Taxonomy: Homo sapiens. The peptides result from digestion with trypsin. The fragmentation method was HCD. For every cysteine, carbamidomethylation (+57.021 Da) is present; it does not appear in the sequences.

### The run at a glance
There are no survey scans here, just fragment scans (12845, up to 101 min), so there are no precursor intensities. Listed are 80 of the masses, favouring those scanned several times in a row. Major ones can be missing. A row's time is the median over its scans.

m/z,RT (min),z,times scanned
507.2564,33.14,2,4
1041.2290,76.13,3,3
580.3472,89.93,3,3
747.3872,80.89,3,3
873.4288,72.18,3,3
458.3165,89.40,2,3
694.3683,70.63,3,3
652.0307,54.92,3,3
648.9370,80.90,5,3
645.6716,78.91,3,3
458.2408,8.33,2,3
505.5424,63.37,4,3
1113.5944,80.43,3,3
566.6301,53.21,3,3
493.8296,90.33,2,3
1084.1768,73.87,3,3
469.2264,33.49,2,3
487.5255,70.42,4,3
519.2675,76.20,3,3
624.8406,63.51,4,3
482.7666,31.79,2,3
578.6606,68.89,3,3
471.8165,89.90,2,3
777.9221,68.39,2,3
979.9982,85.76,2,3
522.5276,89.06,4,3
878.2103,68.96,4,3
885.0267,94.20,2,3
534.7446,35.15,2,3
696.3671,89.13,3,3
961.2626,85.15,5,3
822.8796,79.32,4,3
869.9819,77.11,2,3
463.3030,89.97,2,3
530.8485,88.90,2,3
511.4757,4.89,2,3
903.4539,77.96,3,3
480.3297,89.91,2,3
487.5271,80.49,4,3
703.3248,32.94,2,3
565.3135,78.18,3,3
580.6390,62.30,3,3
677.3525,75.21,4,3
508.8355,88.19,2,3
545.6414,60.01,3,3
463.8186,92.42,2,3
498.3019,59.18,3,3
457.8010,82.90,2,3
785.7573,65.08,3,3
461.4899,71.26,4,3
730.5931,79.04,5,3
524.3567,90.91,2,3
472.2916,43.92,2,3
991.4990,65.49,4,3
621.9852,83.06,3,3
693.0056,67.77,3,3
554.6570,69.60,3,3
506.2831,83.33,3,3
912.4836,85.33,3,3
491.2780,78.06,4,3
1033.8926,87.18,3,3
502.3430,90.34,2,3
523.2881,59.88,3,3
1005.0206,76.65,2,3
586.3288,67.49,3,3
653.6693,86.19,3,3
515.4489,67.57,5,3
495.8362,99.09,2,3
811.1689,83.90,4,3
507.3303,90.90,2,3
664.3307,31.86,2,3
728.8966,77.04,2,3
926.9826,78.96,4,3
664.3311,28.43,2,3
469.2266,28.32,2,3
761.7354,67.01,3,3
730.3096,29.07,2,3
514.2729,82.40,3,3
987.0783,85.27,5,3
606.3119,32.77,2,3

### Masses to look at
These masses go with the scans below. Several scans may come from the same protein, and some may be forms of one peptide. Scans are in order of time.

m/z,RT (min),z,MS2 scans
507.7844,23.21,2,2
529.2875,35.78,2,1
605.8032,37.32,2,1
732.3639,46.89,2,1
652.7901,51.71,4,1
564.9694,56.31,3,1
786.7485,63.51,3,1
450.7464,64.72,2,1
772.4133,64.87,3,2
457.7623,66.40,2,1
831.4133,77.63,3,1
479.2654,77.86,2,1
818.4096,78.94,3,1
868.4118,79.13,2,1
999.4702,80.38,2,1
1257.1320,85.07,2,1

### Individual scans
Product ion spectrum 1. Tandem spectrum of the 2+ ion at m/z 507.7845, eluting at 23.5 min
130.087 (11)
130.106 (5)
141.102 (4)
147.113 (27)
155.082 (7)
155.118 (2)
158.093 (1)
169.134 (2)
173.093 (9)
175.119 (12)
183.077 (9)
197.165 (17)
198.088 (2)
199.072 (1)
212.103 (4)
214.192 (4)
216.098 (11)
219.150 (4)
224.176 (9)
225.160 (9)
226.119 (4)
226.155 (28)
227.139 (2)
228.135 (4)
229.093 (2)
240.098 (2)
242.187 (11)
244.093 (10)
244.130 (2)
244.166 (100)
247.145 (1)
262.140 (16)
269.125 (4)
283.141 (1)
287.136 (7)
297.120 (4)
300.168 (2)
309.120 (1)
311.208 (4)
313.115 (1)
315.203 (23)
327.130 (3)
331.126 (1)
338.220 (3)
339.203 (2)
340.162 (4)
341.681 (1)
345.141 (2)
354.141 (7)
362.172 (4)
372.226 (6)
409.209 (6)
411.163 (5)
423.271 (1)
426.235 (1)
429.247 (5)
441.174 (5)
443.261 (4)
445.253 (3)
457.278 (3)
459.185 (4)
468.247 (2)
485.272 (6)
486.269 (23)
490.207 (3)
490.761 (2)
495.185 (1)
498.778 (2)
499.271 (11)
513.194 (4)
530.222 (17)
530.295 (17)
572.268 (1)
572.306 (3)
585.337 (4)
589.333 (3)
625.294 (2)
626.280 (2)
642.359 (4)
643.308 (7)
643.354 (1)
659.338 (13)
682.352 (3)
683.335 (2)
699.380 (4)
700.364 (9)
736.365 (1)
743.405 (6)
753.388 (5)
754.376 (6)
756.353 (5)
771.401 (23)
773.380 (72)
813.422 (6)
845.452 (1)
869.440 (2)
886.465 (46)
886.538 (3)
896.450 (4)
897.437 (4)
Proposed peptides:
- KLNESQAPK (99%)
Source protein: Immunoglobulin G-binding protein A (spa, P38507, Staphylococcus aureus), a common contaminant
Peak assignments: y1 at 147.113, y2 at 244.166, y3 at 315.203, y4 at 443.261, y5 at 530.295, y6 at 659.338, y7 at 773.380, y8 at 886.465, b2 at 242.187, b4 at 485.272, b5 at 572.306, b6 at 700.364, b7 at 771.401, y1-NH3 at 130.087, y2-H2O at 226.155, y2-NH3 at 227.139, y4-NH3 at 426.235, y7-NH3 at 756.353, y8-NH3 at 869.440, b2-H2O at 224.176, b2-NH3 at 225.160, b3-H2O at 338.220, b3-NH3 at 339.203, b4-NH3 at 468.247, b6-H2O at 682.352, b6-NH3 at 683.335, b6-H2O++ at 341.681, b7-H2O at 753.388, b7-NH3 at 754.376, a2 at 214.192, a4 at 457.278, a7 at 743.405, prec-H2O++ at 498.778, prec-NH3++ at 499.271, int(SQ-H2O) at 198.088, int(SQ) at 216.098, int(LN) at 228.135, int(NE) at 244.093, int(SQA-H2O) at 269.125, int(SQA) at 287.136, int(NES-H2O) at 313.115, int(ESQ-H2O) at 327.130, int(NES) at 331.126, int(ESQ) at 345.141, int(NESQ) at 459.185

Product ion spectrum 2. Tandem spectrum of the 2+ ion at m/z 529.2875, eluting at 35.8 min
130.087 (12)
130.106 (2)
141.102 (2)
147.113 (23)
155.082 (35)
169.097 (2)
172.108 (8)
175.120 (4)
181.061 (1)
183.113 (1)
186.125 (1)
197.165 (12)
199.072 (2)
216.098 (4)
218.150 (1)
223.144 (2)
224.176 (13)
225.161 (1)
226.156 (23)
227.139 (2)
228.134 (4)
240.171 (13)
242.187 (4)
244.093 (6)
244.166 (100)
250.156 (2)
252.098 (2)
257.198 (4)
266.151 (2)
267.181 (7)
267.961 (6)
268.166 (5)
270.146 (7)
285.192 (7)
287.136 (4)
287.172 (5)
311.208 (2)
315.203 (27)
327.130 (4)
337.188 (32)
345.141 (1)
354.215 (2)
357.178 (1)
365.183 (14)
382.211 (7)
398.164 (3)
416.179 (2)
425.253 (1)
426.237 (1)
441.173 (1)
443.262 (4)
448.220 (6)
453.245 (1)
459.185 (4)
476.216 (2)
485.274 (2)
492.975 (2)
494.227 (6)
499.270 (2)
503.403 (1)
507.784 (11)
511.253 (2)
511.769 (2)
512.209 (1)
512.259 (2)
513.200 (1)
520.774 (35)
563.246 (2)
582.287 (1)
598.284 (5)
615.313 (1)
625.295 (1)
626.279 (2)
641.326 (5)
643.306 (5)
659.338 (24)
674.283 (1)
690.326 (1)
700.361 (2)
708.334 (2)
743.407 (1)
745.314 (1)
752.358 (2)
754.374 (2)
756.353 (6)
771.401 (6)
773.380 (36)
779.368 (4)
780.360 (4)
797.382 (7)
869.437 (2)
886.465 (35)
Relative to scan 1, the neutral mass is about 43.01 Da heavier. Recurring here: that scan's y1, y2, y3, y4, y6, y7 and y8. Moved by the same mass: scan 1's b2 to 285.192, b5 to 615.313.
Proposed peptides:
- (+43.01)-KLNESQAPK (90%)
Source protein: Immunoglobulin G-binding protein A (spa, P38507, Staphylococcus aureus), a common contaminant
Peak assignments: y1 at 147.113, y2 at 244.166, y3 at 315.203, y4 at 443.262, y6 at 659.338, y7 at 773.380, y8 at 886.465, b1 at 172.108, b2 at 285.192, b5 at 615.313, y1-NH3 at 130.087, y2-H2O at 226.156, y2-NH3 at 227.139, y4-H2O at 425.253, y4-NH3 at 426.237, y6-H2O at 641.326, y7-NH3 at 756.353, y8-NH3 at 869.437, b2-H2O at 267.181, b2-NH3 at 268.166, b3-NH3 at 382.211, b4-NH3 at 511.253, b5-NH3 at 598.284, b7-NH3 at 797.382, a2 at 257.198, prec-NH3++ at 520.774, int(AP-CO) at 141.102, int(AP) at 169.097, int(SQ) at 216.098, int(LN) at 228.134, int(NE) at 244.093, int(SQA) at 287.136, int(ESQ-H2O) at 327.130, int(ESQ) at 345.141, int(LNE) at 357.178, int(ESQA) at 416.179, int(NESQ) at 459.185

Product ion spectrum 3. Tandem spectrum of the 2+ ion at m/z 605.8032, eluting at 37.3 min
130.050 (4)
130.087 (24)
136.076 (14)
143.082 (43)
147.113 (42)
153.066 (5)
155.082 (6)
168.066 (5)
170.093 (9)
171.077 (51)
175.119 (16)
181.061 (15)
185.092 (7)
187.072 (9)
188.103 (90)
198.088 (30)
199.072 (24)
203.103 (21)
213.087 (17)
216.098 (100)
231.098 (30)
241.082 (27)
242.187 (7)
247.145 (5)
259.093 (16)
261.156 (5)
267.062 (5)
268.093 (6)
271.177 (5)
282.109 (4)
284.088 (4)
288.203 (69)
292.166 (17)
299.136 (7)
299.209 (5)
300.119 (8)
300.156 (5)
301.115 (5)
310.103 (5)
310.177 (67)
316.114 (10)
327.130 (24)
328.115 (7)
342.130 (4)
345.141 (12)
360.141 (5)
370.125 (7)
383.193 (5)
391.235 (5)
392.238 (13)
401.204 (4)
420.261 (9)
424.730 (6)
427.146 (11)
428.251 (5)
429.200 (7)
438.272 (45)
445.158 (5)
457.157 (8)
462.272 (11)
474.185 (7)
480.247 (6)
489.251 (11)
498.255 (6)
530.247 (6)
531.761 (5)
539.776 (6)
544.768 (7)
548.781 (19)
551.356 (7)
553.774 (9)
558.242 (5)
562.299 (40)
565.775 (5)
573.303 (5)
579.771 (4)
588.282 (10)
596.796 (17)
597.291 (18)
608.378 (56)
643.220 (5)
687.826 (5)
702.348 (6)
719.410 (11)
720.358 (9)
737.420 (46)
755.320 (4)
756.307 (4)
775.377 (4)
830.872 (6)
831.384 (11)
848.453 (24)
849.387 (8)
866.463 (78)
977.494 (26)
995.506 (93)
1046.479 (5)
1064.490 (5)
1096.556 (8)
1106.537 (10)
Proposed peptides:
- NTEEEGLKYK (99%)
Source protein: Bcl-2-associated transcription factor 1 (BCLAF1, Q9NYF8)
Peak assignments: y1 at 147.113, y2 at 310.177, y3 at 438.272, y4 at 551.356, y5 at 608.378, y6 at 737.420, y7 at 866.463, y8 at 995.506, y8++ at 498.255, y9 at 1096.556, y9++ at 548.781, b2 at 216.098, b3 at 345.141, b4 at 474.185, b9 at 1064.490, y1-NH3 at 130.087, y2-H2O at 292.166, y3-H2O at 420.261, y6-H2O at 719.410, y7-H2O at 848.453, y7-H2O++ at 424.730, y8-H2O at 977.494, y8-H2O++ at 489.251, y9-H2O++ at 539.776, b2-H2O at 198.088, b2-NH3 at 199.072, b3-H2O at 327.130, b3-NH3 at 328.115, b4-NH3 at 457.157, b6-NH3 at 643.220, b7-H2O at 755.320, b7-NH3 at 756.307, b9-H2O at 1046.479, a2 at 188.103, prec-H2O++ at 596.796, prec-NH3++ at 597.291, int(EG) at 187.072, int(TE-CO) at 203.103, int(TE-H2O) at 213.087, int(TE) at 231.098, int(EE-H2O) at 241.082, int(LK) at 242.187, int(EE) at 259.093, int(GLK) at 299.209, int(EGL) at 300.156, int(EEG) at 316.114, int(TEE-H2O) at 342.130, int(TEE) at 360.141, int(EGLK) at 428.251, int(EEGL) at 429.200, int(EEEG) at 445.158, int(GLKY) at 462.272, imm Y at 136.076

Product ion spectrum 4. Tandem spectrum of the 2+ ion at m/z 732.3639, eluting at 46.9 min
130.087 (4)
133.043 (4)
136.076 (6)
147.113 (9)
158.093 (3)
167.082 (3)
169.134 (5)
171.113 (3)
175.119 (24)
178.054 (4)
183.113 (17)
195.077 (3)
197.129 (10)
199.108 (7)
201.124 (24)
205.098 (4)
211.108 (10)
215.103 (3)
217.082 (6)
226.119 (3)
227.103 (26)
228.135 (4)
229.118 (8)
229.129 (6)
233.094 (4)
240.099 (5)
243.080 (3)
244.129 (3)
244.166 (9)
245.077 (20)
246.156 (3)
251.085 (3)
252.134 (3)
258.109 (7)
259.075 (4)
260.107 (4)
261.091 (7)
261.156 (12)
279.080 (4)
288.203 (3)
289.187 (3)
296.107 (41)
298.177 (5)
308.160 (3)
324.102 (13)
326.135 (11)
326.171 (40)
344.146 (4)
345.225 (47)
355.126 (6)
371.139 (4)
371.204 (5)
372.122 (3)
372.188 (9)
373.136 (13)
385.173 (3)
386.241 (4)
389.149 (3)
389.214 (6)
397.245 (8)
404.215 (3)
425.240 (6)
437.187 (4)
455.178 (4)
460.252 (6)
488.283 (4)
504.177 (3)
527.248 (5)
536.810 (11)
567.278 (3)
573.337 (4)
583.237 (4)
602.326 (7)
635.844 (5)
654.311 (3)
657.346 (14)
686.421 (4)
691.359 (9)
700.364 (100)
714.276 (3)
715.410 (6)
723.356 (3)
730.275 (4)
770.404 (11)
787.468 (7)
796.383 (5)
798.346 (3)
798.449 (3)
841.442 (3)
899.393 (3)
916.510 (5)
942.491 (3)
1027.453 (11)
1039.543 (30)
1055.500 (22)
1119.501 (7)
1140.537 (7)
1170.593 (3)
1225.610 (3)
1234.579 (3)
Proposed peptides:
- EM(+15.99)DRETLIDVAR (99%)
Source protein: T-complex protein 1 subunit zeta (CCT6A, P40227)
Peak assignments: y1 at 175.119, y2 at 246.156, y3 at 345.225, y4 at 460.252, y5 at 573.337, y6 at 686.421, y7 at 787.468, y8 at 916.510, y9++ at 536.810, b9 at 1119.501, y1-NH3 at 158.093, y2-NH3 at 229.129, b2-H2O at 259.075, b9-CH4SO at 1055.500, b11-CH4SO at 1225.610, prec-CH4SO++ at 700.364, prec-H2O++ at 723.356
Probable co-eluting peptide: EVDEQM(+15.99)LNVQNK, 2+, precursor 731.85. Ions: y1 at 147.113, b2 at 229.118, y2 at 261.156, b3 at 344.146, y3 at 389.214, y4 at 488.283, y5 at 602.326, y6 at 715.410, y10 at 1234.579

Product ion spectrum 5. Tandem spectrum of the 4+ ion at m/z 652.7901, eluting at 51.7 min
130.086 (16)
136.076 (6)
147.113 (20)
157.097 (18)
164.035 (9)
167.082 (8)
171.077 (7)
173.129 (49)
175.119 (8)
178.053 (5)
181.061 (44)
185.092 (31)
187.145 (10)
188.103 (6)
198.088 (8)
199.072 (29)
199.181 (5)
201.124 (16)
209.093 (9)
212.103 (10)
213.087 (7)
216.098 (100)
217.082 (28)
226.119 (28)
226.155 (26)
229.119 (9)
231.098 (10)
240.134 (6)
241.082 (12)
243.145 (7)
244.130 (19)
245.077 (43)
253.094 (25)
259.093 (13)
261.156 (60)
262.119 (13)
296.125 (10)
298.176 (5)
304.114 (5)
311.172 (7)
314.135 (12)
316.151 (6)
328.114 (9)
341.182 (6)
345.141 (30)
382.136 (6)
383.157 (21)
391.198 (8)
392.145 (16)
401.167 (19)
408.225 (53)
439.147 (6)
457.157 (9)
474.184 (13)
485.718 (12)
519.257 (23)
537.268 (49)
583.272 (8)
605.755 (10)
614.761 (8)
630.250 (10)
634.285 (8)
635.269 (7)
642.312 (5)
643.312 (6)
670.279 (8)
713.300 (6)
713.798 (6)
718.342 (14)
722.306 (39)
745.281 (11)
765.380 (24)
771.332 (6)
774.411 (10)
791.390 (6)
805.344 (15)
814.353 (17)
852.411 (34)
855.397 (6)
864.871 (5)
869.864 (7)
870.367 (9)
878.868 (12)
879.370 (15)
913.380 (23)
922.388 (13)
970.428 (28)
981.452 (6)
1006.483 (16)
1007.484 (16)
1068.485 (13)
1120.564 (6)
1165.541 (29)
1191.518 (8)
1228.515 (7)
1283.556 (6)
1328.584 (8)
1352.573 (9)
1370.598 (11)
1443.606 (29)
Proposed peptides:
- SQEEPKDTFEHDPSESIDEFNK (99%)
Source protein: Bcl-2-associated transcription factor 1 (BCLAF1, Q9NYF8)
Peak assignments: y1 at 147.113, y2 at 261.156, y3 at 408.225, y4 at 537.268, y6 at 765.380, y7 at 852.411, y8 at 981.452, y9 at 1068.485, y10 at 1165.541, y10++ at 583.272, b2 at 216.098, b3 at 345.141, b4 at 474.184, b7 at 814.353, b10 at 1191.518, b11 at 1328.584, b12 at 1443.606, b12++ at 722.306, b15++ at 878.868, b16++ at 922.388, y1-NH3 at 130.086, y2-H2O at 243.145, y2-NH3 at 244.130, y3-NH3 at 391.198, y4-H2O at 519.257, y5-H2O at 634.285, y5-NH3 at 635.269, b2-H2O at 198.088, b2-NH3 at 199.072, b3-NH3 at 328.114, b4-NH3 at 457.157, b12-H2O++ at 713.300, b12-NH3++ at 713.798, b14-H2O++ at 805.344, b15-H2O++ at 869.864, b16-H2O++ at 913.380, a2 at 188.103, int(PS-CO) at 157.097, int(PS-H2O) at 167.082, int(SI-CO) at 173.129, int(PS) at 185.092, int(SI) at 201.124, int(DP) at 213.087, int(DT) at 217.082, int(PK) at 226.155, int(ID) at 229.119, int(EE-CO) at 231.098, int(EE-H2O) at 241.082, int(DE) at 245.077, int(HD) at 253.094, int(EE) at 259.093, int(FN) at 262.119, int(PSE-H2O) at 296.125, int(SES) at 304.114, int(PSE) at 314.135, int(SID) at 316.151, int(PKD) at 341.182, int(EHD) at 382.136, int(DEF) at 392.145, int(PSES) at 401.167, int(PKDTFE) at 718.342, b15-H2O++ 13C at 870.367, b15++ 13C at 879.370

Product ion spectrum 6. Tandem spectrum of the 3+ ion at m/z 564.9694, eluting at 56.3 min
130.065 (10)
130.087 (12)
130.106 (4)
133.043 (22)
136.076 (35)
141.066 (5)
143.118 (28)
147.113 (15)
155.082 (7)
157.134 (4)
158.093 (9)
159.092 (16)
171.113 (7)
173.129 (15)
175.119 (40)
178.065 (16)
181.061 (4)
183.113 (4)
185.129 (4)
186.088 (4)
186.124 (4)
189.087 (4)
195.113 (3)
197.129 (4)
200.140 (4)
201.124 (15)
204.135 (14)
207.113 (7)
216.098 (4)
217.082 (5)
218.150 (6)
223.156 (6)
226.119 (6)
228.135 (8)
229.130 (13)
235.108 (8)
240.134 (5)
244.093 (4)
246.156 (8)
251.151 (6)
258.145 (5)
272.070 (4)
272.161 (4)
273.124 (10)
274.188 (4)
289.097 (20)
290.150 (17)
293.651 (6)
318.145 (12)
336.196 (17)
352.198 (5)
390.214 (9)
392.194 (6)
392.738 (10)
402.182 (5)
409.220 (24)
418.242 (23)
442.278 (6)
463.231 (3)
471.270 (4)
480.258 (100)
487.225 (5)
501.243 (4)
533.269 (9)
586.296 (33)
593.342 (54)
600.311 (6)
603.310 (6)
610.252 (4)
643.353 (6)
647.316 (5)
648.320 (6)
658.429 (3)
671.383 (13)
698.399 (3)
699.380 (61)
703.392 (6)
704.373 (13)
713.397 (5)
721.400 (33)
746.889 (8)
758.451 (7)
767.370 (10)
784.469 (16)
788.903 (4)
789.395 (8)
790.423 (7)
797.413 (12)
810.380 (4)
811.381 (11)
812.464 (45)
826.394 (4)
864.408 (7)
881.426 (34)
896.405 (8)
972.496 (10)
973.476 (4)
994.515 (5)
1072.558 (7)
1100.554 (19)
Proposed peptides:
- VTNRDIICQIAYAR (99%)
Source protein: Large ribosomal subunit protein uL18 (RPL5, P46777)
Peak assignments: y1 at 175.119, y2 at 246.156, y3 at 409.220, y4 at 480.258, y5 at 593.342, y6 at 721.400, y7 at 881.426, y8 at 994.515, y12++ at 746.889, y13++ at 797.413, b2 at 201.124, b4 at 471.270, b5 at 586.296, b5++ at 293.651, b6 at 699.380, b7 at 812.464, b8 at 972.496, b9 at 1100.554, y1-NH3 at 158.093, y2-NH3 at 229.130, y3-NH3 at 392.194, y4-NH3 at 463.231, y6-NH3 at 704.373, y7-NH3 at 864.408, y10-NH3++ at 603.310, y13-NH3++ at 788.903, b2-H2O at 183.113, a2 at 173.129, a6 at 671.383, a7 at 784.469, a9 at 1072.558, int(IA-CO) at 157.134, int(IA) at 185.129, int(AY-CO) at 207.113, int(TN) at 216.098, int(AY) at 235.108, int(CQ) at 289.097, int(ICQ) at 402.182, int(TNRD) at 487.225, imm C(cam) at 133.043, imm Y at 136.076

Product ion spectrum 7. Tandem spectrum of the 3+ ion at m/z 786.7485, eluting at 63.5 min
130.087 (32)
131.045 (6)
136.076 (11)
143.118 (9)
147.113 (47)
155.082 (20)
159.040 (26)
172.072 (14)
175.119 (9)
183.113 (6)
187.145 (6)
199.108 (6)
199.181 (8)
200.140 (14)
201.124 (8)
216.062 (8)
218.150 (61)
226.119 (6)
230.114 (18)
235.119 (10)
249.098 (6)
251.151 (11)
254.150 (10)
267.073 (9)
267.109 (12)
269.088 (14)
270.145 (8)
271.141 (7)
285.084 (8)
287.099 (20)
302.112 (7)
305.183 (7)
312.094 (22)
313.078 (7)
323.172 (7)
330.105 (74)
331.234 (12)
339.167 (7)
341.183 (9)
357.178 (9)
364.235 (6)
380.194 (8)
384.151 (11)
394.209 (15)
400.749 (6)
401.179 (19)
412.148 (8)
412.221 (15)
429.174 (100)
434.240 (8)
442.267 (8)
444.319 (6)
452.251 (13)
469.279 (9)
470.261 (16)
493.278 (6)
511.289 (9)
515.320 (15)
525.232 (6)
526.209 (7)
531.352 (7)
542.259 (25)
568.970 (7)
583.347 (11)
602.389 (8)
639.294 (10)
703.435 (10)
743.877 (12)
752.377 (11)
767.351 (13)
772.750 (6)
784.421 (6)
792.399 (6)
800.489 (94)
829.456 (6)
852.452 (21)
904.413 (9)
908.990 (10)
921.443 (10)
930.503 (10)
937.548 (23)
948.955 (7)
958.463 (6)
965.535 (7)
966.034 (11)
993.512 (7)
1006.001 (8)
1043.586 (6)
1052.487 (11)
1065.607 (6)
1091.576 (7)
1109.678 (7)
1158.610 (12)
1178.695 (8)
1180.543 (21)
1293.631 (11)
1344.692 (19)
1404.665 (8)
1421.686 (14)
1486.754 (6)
Proposed peptides:
- (+43.01)-DGNVLLHEMQIQHPTASLIAK (85%)
- another sequence or form (15%)
Source protein: T-complex protein 1 subunit zeta (CCT6A, P40227)
Peak assignments: y1 at 147.113, y2 at 218.150, y3 at 331.234, y4 at 444.319, y5 at 531.352, y6 at 602.389, y7 at 703.435, y8 at 800.489, y8++ at 400.749, y9 at 937.548, y9++ at 469.279, y10 at 1065.607, y11 at 1178.695, y15++ at 852.452, y16++ at 908.990, y17++ at 965.535, b1 at 159.040, b2 at 216.062, b3 at 330.105, b4 at 429.174, b5 at 542.259, b7 at 792.399, b8 at 921.443, b9 at 1052.487, b10 at 1180.543, b11 at 1293.631, b12 at 1421.686, y1-NH3 at 130.087, y2-H2O at 200.140, y2-NH3 at 201.124, b3-H2O at 312.094, b3-NH3 at 313.078, b4-NH3 at 412.148, b5-NH3 at 525.232, b8-NH3 at 904.413, b12-NH3 at 1404.665, b17-H2O++ at 948.955, a1 at 131.045, a3 at 302.112, a4 at 401.179, int(GN) at 172.072, int(PT) at 199.108, int(HP) at 235.119, int(HE-H2O) at 249.098, int(LH) at 251.151, int(HE) at 267.109, int(PTA) at 270.145, int(GNV) at 271.141, int(PTAS) at 357.178, int(LLH) at 364.235, int(LHE) at 380.194, int(PTASL) at 470.261, int(LLHE) at 493.278, int(HEMQ) at 526.209, int(PTASLI) at 583.347, y17++ 13C at 966.034

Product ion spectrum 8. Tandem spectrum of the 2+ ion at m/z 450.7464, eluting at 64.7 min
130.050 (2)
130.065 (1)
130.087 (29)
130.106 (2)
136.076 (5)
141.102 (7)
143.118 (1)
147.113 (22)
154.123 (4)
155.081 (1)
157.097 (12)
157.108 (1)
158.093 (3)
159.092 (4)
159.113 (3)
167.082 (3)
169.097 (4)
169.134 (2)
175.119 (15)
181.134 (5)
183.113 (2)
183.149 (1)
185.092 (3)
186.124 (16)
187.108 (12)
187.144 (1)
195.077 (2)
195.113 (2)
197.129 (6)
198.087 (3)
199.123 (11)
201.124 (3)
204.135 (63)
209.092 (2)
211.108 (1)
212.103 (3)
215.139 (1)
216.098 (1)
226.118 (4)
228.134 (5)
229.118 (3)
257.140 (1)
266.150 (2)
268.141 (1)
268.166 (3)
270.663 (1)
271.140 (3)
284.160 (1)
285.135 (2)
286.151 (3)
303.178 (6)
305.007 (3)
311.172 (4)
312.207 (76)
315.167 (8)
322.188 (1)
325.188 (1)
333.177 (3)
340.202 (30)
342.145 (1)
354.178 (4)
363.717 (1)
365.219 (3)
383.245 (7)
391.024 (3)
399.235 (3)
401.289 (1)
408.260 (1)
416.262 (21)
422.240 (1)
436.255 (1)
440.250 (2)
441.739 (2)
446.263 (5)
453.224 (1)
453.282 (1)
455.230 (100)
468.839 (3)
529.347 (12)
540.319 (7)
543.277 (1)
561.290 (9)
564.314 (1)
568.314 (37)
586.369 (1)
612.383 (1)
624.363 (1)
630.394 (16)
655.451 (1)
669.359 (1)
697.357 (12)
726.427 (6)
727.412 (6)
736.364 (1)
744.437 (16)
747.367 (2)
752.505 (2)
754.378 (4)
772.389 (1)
Proposed peptides:
- GPKGDLEGK (40%)
- GPKGDLGEK (15%)
- GPKGDIGEK (15%)
- another sequence or form (30%)
Peak assignments (top candidate): y1 at 147.113, y2 at 204.135, y3 at 333.177, y4 at 446.263, y5 at 561.290, y8++ at 422.240, b2 at 155.081, b4 at 340.202, b5 at 455.230, b6 at 568.314, b7 at 697.357, b8 at 754.378, y1-NH3 at 130.087, y2-H2O at 186.124, y2-NH3 at 187.108, y3-H2O at 315.167, y5-H2O at 543.277, b3-NH3 at 266.150, b4-H2O at 322.188, b8-H2O at 736.364, a6 at 540.319, a7 at 669.359, prec-H2O++ at 441.739, int(DL-CO) at 201.124, int(DL) at 229.118

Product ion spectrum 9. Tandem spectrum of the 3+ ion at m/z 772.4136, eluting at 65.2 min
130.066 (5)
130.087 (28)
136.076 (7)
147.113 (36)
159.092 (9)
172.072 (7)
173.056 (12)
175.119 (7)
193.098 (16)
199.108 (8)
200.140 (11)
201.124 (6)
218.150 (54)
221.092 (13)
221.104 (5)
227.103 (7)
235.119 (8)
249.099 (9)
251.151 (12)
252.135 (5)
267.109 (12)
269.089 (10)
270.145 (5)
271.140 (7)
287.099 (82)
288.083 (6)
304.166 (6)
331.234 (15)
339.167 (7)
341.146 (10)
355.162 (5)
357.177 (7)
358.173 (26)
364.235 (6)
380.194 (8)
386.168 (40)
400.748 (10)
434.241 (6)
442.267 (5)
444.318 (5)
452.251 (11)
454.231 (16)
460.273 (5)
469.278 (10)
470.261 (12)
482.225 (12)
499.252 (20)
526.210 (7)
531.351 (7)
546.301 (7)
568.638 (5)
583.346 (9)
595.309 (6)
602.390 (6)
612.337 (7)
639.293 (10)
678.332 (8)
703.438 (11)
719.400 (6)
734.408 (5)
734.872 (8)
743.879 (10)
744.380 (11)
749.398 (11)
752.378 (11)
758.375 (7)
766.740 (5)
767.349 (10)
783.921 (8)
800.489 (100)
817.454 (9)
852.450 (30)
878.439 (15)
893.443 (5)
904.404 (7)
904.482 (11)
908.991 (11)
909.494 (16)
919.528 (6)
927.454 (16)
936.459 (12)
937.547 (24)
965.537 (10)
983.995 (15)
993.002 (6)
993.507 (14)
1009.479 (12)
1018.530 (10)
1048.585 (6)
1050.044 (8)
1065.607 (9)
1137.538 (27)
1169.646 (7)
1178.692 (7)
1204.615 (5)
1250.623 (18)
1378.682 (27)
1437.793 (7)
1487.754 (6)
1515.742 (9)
Against scan 7, the neutral mass is about 43.00 Da lighter. The peaks in common include that scan's y8++, y9, y9++, y10, y11, y15++, y16++ and y17++. Shifted by that mass: that scan's b2 to 173.056, b3 to 287.099, b4 to 386.168, b5 to 499.252, b7 to 749.398.
Proposed peptides:
- DGNVLLHEMQIQHPTASLIAK (99%)
Source protein: T-complex protein 1 subunit zeta (CCT6A, P40227)
Peak assignments: y1 at 147.113, y2 at 218.150, y3 at 331.234, y4 at 444.318, y5 at 531.351, y6 at 602.390, y7 at 703.438, y8 at 800.489, y8++ at 400.748, y9 at 937.547, y9++ at 469.278, y10 at 1065.607, y11 at 1178.692, y13 at 1437.793, y13++ at 719.400, y14++ at 783.921, y15++ at 852.450, y16++ at 908.991, y17++ at 965.537, b2 at 173.056, b3 at 287.099, b4 at 386.168, b5 at 499.252, b6 at 612.337, b7 at 749.398, b8 at 878.439, b9 at 1009.479, b10 at 1137.538, b11 at 1250.623, b12 at 1378.682, b13 at 1515.742, b13++ at 758.375, b17++ at 936.459, b18++ at 993.002, y1-NH3 at 130.087, y2-H2O at 200.140, y2-NH3 at 201.124, y9-H2O++ at 460.273, y10-NH3 at 1048.585, b3-H2O at 269.089, b5-NH3 at 482.225, b6-NH3 at 595.309, b17-H2O++ at 927.454, b18-H2O++ at 983.995, a4 at 358.173, a13 at 1487.754, prec-NH3+++ at 766.740, int(GN) at 172.072, int(PT) at 199.108, int(HP) at 235.119, int(HE-H2O) at 249.099, int(LH) at 251.151, int(PTA-H2O) at 252.135, int(HE) at 267.109, int(PTA) at 270.145, int(GNV) at 271.140, int(PTAS) at 357.177, int(LLH) at 364.235, int(LHE) at 380.194, int(PTASL) at 470.261, int(HEMQ) at 526.210, int(PTASLI) at 583.346, y16++ 13C at 909.494, b18++ 13C at 993.507

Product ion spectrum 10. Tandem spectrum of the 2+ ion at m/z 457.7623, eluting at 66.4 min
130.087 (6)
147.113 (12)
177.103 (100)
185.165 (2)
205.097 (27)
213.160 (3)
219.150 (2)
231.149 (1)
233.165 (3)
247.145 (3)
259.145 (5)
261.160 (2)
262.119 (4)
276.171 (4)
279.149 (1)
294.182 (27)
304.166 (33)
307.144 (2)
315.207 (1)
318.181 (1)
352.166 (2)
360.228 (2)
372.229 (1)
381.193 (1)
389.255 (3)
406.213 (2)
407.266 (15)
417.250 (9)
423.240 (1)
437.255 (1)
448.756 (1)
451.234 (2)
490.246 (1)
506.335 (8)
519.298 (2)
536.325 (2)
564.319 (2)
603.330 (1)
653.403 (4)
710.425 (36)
Proposed peptides:
- GFGFVLFK (99%)
Source protein: Heterogeneous nuclear ribonucleoprotein D0 (HNRNPD, Q14103) (or a close relative)
Peak assignments: y1 at 147.113, y2 at 294.182, y3 at 407.266, y4 at 506.335, y5 at 653.403, y6 at 710.425, b2 at 205.097, b3 at 262.119, y1-NH3 at 130.087, y2-H2O at 276.171, y3-H2O at 389.255, b5-H2O at 490.246, b6-H2O at 603.330, a2 at 177.103, prec-H2O++ at 448.756, int(VL-CO) at 185.165, int(VL) at 213.160, int(FV-CO) at 219.150, int(LF-CO) at 233.165, int(FV) at 247.145, int(LF) at 261.160, int(GFV) at 304.166, int(FGF) at 352.166, int(FVL) at 360.228, int(GFVL) at 417.250, int(FGFV) at 451.234

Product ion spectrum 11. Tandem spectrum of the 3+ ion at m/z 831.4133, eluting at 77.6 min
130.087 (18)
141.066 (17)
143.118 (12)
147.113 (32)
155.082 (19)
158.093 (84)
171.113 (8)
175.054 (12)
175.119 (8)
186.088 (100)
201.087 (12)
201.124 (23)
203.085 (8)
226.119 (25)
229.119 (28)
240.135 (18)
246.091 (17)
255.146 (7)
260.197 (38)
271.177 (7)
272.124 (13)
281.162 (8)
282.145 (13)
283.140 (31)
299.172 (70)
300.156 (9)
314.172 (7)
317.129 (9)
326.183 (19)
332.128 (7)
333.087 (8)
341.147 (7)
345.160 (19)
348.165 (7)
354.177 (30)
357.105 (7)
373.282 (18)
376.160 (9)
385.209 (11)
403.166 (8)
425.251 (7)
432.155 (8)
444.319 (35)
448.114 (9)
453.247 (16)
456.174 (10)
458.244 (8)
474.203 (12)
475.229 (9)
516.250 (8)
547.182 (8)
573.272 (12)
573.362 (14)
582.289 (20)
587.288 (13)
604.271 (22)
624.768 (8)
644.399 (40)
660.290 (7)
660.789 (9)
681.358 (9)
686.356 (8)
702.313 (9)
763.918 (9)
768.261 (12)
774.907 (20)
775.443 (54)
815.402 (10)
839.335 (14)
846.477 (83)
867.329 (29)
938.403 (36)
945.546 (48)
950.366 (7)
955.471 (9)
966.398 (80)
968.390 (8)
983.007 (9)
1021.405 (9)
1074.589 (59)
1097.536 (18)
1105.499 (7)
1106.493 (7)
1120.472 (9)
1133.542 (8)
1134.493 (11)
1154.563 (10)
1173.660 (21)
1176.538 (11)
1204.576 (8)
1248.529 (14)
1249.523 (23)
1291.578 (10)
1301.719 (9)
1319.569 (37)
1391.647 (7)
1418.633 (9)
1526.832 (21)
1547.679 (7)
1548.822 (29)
Proposed peptides:
- NAIDDGCVVPGAGAVEVAMAEALIK, carrying a sodium ion in place of a proton (+21.982 Da) at an undetermined site (90%)
Source protein: T-complex protein 1 subunit zeta (CCT6A, P40227)
Peak assignments: y1 at 147.113, y2 at 260.197, y3 at 373.282, y4 at 444.319, y5 at 573.362, y6 at 644.399, y7 at 775.443, y8 at 846.477, y9 at 945.546, y10 at 1074.589, y11 at 1173.660, y13 at 1301.719, y16 at 1526.832, y16++ at 763.918, y22++ at 1097.536, b2 at 186.088, b3 at 299.172, b7 at 768.261, b8 at 867.329, b9 at 966.398, b11 at 1120.472, b13 at 1248.529, b14 at 1319.569, b15 at 1418.633, b16 at 1547.679, y1-NH3 at 130.087, b3-H2O at 281.162, b3-NH3 at 282.145, a2 at 158.093, a3 at 271.177, a8 at 839.335, a9 at 938.403, a14 at 1291.578, int(AV-CO) at 143.118, int(PG) at 155.082, int(AV) at 171.113, int(AE) at 201.087, int(ID-CO) at 201.124, int(AM) at 203.085, int(PGA) at 226.119, int(ID) at 229.119, int(AEA) at 272.124, int(PGAG) at 283.140, int(AID) at 300.156, int(EAL) at 314.172, int(GCV) at 317.129, int(MAE) at 332.128, int(PGAGA) at 354.177, int(AEAL) at 385.209, int(AMAE) at 403.166, int(PGAGAV) at 453.247

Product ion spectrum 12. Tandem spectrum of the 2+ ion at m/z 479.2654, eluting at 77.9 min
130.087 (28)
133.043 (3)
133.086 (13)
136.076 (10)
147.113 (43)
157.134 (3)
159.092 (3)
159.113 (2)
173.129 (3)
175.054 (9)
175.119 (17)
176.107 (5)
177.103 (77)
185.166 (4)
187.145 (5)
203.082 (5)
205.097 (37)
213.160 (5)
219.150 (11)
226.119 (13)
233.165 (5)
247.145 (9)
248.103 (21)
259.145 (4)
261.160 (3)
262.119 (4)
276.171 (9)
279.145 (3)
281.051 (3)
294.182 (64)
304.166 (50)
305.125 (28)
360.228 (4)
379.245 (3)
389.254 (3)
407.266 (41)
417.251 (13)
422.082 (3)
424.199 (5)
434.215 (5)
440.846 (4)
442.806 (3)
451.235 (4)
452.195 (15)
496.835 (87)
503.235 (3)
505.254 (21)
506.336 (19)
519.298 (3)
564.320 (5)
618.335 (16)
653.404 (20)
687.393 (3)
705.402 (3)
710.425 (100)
Compared with scan 10, this peptide measures about 43.01 Da heavier. Shared peaks include scan 10's y1, y2, y3, y4, y5 and y6. Moved by the same mass: that scan's b2 to 248.103, b3 to 305.125.
Proposed peptides:
- (+43.01)-GFGFVLFK (85%)
- another sequence or form (15%)
Source protein: Heterogeneous nuclear ribonucleoprotein D0 (HNRNPD, Q14103) (or a close relative)
Peak assignments: y1 at 147.113, y2 at 294.182, y3 at 407.266, y4 at 506.336, y5 at 653.404, y6 at 710.425, b2 at 248.103, b3 at 305.125, b4 at 452.195, y1-NH3 at 130.087, y2-H2O at 276.171, y3-H2O at 389.254, a4 at 424.199, int(FG-CO) at 177.103, int(VL-CO) at 185.166, int(FG) at 205.097, int(VL) at 213.160, int(FV-CO) at 219.150, int(LF-CO) at 233.165, int(FV) at 247.145, int(LF) at 261.160, int(GFV) at 304.166, int(FVL) at 360.228, int(GFVL) at 417.251, int(FGFV) at 451.235

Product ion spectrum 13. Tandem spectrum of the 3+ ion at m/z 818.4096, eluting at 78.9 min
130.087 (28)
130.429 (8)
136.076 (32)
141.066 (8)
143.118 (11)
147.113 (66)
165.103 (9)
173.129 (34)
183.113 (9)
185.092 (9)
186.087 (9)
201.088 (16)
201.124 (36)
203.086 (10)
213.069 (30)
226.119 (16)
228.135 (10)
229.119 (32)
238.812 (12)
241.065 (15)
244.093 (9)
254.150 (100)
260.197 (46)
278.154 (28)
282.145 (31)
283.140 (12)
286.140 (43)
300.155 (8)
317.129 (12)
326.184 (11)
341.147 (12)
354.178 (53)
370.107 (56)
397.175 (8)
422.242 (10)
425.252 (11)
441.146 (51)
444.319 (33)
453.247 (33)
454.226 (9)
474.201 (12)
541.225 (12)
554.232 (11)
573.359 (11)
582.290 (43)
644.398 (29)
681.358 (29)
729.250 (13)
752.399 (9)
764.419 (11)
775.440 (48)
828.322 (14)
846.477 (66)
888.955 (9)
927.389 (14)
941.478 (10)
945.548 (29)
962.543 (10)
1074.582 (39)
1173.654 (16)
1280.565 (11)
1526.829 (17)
Relative to scan 11, this peptide measures about 39.01 Da lighter. Shared peaks include scan 11's y5, y6, y7, y8, y9, y10, y11 and y16. Moved by the same mass: that scan's b7 to 729.250, b8 to 828.322, b9 to 927.389, b14 to 1280.565.
Proposed peptides:
- N(-17.03)AIDDGCVVPGAGAVEVAMAEALIK (65%)
- another sequence or form (35%)
Source protein: T-complex protein 1 subunit zeta (CCT6A, P40227), if the peptide is right
Peak assignments: y1 at 147.113, y2 at 260.197, y4 at 444.319, y5 at 573.359, y6 at 644.398, y7 at 775.440, y8 at 846.477, y9 at 945.548, y10 at 1074.582, y11 at 1173.654, y16 at 1526.829, b3 at 282.145, b4 at 397.175, b7 at 729.250, b8 at 828.322, b9 at 927.389, b14 at 1280.565, y1-NH3 at 130.087, a2 at 141.066, a3 at 254.150, int(GAG) at 186.087, int(AE) at 201.088, int(ID-CO) at 201.124, int(AM) at 203.086, int(PGA) at 226.119, int(GAV) at 228.135, int(ID) at 229.119, int(PGAG) at 283.140, int(AID) at 300.155, int(GCV) at 317.129, int(PGAGA) at 354.178, int(PGAGAV) at 453.247

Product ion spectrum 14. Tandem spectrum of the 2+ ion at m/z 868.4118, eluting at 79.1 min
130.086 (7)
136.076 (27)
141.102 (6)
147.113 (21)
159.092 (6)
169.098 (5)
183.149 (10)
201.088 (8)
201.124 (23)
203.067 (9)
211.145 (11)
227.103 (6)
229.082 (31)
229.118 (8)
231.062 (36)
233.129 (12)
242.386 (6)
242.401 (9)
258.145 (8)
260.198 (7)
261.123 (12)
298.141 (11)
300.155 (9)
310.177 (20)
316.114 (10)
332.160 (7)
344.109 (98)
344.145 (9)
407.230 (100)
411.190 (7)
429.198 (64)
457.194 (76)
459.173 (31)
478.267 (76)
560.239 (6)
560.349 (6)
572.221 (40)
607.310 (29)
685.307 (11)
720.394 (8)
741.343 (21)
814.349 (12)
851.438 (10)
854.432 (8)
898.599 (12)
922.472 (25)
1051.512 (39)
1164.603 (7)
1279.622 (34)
Proposed peptides:
- (+42.01)-ADDIDIEAMLEAPYK (99%)
Source protein: RNA-binding protein 39 (RBM39, Q14498)
Peak assignments: y1 at 147.113, y2 at 310.177, y3 at 407.230, y4 at 478.267, y5 at 607.310, y6 at 720.394, y7 at 851.438, y8 at 922.472, y9 at 1051.512, y10 at 1164.603, y11 at 1279.622, b2 at 229.082, b3 at 344.109, b4 at 457.194, b5 at 572.221, b6 at 685.307, b7 at 814.349, y1-NH3 at 130.086, a2 at 201.088, a3 at 316.114, a4 at 429.198, int(AP-CO) at 141.102, int(AP) at 169.098, int(DI-CO) at 201.124, int(DD-CO) at 203.067, int(DI) at 229.118, int(DD) at 231.062, int(PY-CO) at 233.129, int(PY) at 261.123, int(EAP) at 298.141, int(APY) at 332.160, int(DDI) at 344.145, int(DDID) at 459.173, imm Y at 136.076

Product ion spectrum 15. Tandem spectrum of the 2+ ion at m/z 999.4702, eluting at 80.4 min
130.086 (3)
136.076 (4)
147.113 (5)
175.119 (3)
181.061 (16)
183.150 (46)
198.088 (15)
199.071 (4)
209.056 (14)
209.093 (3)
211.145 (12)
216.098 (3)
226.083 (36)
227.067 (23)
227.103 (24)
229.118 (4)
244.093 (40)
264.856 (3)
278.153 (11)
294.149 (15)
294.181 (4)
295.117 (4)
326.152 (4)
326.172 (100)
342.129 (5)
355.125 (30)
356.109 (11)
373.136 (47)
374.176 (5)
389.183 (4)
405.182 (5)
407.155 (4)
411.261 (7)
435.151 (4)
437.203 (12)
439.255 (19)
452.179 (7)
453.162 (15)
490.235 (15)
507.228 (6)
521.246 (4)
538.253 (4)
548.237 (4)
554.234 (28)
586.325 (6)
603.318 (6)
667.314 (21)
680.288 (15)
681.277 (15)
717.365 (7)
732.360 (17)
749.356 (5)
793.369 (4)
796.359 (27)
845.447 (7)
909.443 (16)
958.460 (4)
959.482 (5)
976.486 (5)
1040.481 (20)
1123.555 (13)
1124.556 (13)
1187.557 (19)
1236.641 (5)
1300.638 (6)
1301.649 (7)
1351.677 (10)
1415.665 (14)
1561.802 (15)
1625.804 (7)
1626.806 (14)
Proposed peptides:
- QDEPIDLFMIEIMEM(+15.99)K (70%)
- QDEPIDLFMIEIM(+15.99)EMK (30%)
The site of the modification is ambiguous.
Source protein: T-complex protein 1 subunit zeta (CCT6A, P40227)
Peak assignments (top candidate): y1 at 147.113, y2 at 294.149, y4 at 554.234, y5 at 667.314, y6 at 796.359, y7 at 909.443, y8 at 1040.481, y9 at 1187.557, y10 at 1300.638, y11 at 1415.665, y13 at 1625.804, b2 at 244.093, b3 at 373.136, b8 at 958.460, y1-NH3 at 130.086, y3-H2O at 405.182, y4-CH4SO at 490.235, y5-CH4SO at 603.318, y6-CH4SO at 732.360, y7-CH4SO at 845.447, y8-CH4SO at 976.486, y9-CH4SO at 1123.555, y10-CH4SO at 1236.641, y13-CH4SO at 1561.802, b2-H2O at 226.083, b2-NH3 at 227.067, b3-H2O at 355.125, b3-NH3 at 356.109, b4-H2O at 452.179, b4-NH3 at 453.162, b6-H2O at 680.288, b6-NH3 at 681.277, b7-H2O at 793.369, a2 at 216.098, int(PI-CO) at 183.150, int(EP-H2O) at 209.093, int(PI) at 211.145, int(EP) at 227.103, int(ID) at 229.118, int(PID) at 326.172, int(DEP) at 342.129, int(MIE) at 374.176, int(PIDL) at 439.255, int(DLFM) at 507.228, int(FMIE) at 521.246, int(PIDLF) at 586.325, int(PIDLFM) at 717.365, y9-CH4SO 13C at 1124.556, y10 13C at 1301.649

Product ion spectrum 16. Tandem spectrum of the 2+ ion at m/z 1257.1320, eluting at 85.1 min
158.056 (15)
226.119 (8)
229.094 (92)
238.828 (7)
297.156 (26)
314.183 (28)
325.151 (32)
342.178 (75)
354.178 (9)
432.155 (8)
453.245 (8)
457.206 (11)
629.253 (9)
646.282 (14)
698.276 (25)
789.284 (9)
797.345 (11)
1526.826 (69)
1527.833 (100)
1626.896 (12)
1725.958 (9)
Proposed peptides:
- (+43.01)-NAIDDGCVVPGAGAVEVAMAEALIK (40%)
- another sequence or form (60%)
Source protein: T-complex protein 1 subunit zeta (CCT6A, P40227), if the peptide is right
Peak assignments: y16 at 1526.826, b1 at 158.056, b2 at 229.094, b3 at 342.178, b4 at 457.206, b6 at 629.253, b7 at 789.284, b3-NH3 at 325.151, a3 at 314.183, int(PGA) at 226.119, int(PGAGA) at 354.178, int(DGCV) at 432.155, int(PGAGAV) at 453.245, y16 13C at 1527.833

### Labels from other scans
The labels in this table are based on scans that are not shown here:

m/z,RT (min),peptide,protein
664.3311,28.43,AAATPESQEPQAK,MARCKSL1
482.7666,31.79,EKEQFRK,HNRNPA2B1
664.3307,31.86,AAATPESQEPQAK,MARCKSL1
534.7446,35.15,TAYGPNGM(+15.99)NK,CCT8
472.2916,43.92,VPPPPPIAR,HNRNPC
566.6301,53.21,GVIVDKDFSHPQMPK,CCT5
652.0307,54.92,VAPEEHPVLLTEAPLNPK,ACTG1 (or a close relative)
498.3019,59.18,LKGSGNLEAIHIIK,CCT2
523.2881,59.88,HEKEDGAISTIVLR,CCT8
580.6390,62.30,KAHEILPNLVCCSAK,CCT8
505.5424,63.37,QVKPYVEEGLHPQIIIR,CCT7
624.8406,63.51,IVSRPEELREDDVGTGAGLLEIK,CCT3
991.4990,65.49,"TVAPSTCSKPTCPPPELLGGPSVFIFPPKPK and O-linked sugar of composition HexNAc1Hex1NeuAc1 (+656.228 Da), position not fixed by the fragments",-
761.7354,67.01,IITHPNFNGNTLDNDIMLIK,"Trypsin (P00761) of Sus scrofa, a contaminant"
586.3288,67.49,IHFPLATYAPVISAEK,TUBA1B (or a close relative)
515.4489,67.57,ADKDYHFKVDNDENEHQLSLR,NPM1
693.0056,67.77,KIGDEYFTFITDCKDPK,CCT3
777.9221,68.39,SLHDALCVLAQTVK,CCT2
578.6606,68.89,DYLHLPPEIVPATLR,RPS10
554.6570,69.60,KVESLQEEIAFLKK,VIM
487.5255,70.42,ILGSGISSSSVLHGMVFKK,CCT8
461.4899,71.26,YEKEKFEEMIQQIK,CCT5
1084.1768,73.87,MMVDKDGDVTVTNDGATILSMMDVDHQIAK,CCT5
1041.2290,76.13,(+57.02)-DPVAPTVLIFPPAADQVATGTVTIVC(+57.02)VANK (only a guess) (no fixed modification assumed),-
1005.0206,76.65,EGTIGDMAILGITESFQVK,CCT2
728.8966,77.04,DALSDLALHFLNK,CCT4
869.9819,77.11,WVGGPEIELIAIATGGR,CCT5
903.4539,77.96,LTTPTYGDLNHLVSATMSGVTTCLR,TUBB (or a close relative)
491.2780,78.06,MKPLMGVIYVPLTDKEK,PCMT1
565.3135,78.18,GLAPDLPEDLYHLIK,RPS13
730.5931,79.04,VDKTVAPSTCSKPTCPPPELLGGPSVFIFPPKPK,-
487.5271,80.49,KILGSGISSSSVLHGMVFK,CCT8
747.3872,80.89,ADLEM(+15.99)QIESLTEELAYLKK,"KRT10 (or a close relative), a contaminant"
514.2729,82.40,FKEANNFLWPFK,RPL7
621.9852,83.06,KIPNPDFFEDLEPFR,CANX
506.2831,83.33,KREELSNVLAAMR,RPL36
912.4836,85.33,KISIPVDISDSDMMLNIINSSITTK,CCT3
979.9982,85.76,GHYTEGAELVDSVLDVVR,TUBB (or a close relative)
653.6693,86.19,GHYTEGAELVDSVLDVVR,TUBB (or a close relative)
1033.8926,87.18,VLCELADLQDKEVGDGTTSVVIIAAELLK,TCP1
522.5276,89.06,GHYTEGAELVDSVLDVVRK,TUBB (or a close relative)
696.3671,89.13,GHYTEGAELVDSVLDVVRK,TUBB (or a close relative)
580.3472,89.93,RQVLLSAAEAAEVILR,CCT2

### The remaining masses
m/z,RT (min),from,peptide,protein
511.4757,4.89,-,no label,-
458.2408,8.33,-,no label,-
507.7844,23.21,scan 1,KLNESQAPK,"spa of Staphylococcus aureus, a contaminant"
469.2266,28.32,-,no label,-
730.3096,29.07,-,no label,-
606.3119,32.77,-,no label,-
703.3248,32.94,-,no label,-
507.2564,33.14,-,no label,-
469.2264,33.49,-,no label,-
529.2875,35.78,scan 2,(+43.01)-KLNESQAPK,"spa of Staphylococcus aureus, a contaminant"
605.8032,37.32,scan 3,NTEEEGLKYK,BCLAF1
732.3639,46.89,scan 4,EM(+15.99)DRETLIDVAR,CCT6A
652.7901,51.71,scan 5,SQEEPKDTFEHDPSESIDEFNK,BCLAF1
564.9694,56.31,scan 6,VTNRDIICQIAYAR,RPL5
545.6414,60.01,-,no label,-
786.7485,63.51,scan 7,(+43.01)-DGNVLLHEMQIQHPTASLIAK,CCT6A
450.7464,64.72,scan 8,GPKGDLEGK (only a guess),-
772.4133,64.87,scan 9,DGNVLLHEMQIQHPTASLIAK,CCT6A
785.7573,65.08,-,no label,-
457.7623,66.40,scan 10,GFGFVLFK,HNRNPD (or a close relative)
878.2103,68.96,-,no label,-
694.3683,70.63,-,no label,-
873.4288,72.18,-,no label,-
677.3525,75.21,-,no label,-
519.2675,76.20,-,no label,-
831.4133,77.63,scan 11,NAIDDGCVVPGAGAVEVAMAEALIK + a sodium ion in place of a proton (+21.982 Da) (site open),CCT6A
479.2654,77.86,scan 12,(+43.01)-GFGFVLFK,HNRNPD (or a close relative)
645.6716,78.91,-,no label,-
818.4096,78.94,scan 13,N(-17.03)AIDDGCVVPGAGAVEVAMAEALIK (uncertain),"CCT6A, if the peptide is right"
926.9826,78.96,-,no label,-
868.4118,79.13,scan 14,(+42.01)-ADDIDIEAMLEAPYK,RBM39
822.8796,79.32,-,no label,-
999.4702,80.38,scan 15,QDEPIDLFMIEIMEM(+15.99)K (site uncertain),CCT6A
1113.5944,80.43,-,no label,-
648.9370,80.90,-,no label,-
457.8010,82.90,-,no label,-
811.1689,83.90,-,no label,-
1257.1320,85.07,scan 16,(+43.01)-NAIDDGCVVPGAGAVEVAMAEALIK (only a guess),"CCT6A, if the peptide is right"
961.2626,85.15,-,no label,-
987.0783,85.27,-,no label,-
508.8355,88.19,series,"likely an ethoxylated polymer, in a series with steps of C2H4O",-
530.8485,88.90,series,"likely an ethoxylated polymer, in a series with steps of C2H4O",-
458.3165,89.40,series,"likely an ethoxylated polymer, in a series with steps of C2H4O",-
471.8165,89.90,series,"likely an ethoxylated polymer, in a series with steps of C2H4O",-
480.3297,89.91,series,"likely an ethoxylated polymer, in a series with steps of C2H4O",-
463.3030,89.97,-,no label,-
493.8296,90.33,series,"likely an ethoxylated polymer, in a series with steps of C2H4O",-
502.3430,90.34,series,"likely an ethoxylated polymer, in a series with steps of C2H4O",-
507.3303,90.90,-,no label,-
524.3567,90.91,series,"likely an ethoxylated polymer, in a series with steps of C2H4O",-
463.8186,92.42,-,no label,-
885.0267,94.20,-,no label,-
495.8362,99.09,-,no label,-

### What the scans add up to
- Scans 3 and 5: 2 peptides of Bcl-2-associated transcription factor 1 (BCLAF1, Q9NYF8). These scans cover residues 183-204 and 430-439 of its 920 residues.
- Scans 4, 7, 9, 11 and 15: 4 peptides of T-complex protein 1 subunit zeta (CCT6A, P40227). These scans cover residues 59-79, 142-153, 182-197 and 400-424 of its 531 residues. Scans 13 and 16 may belong here too.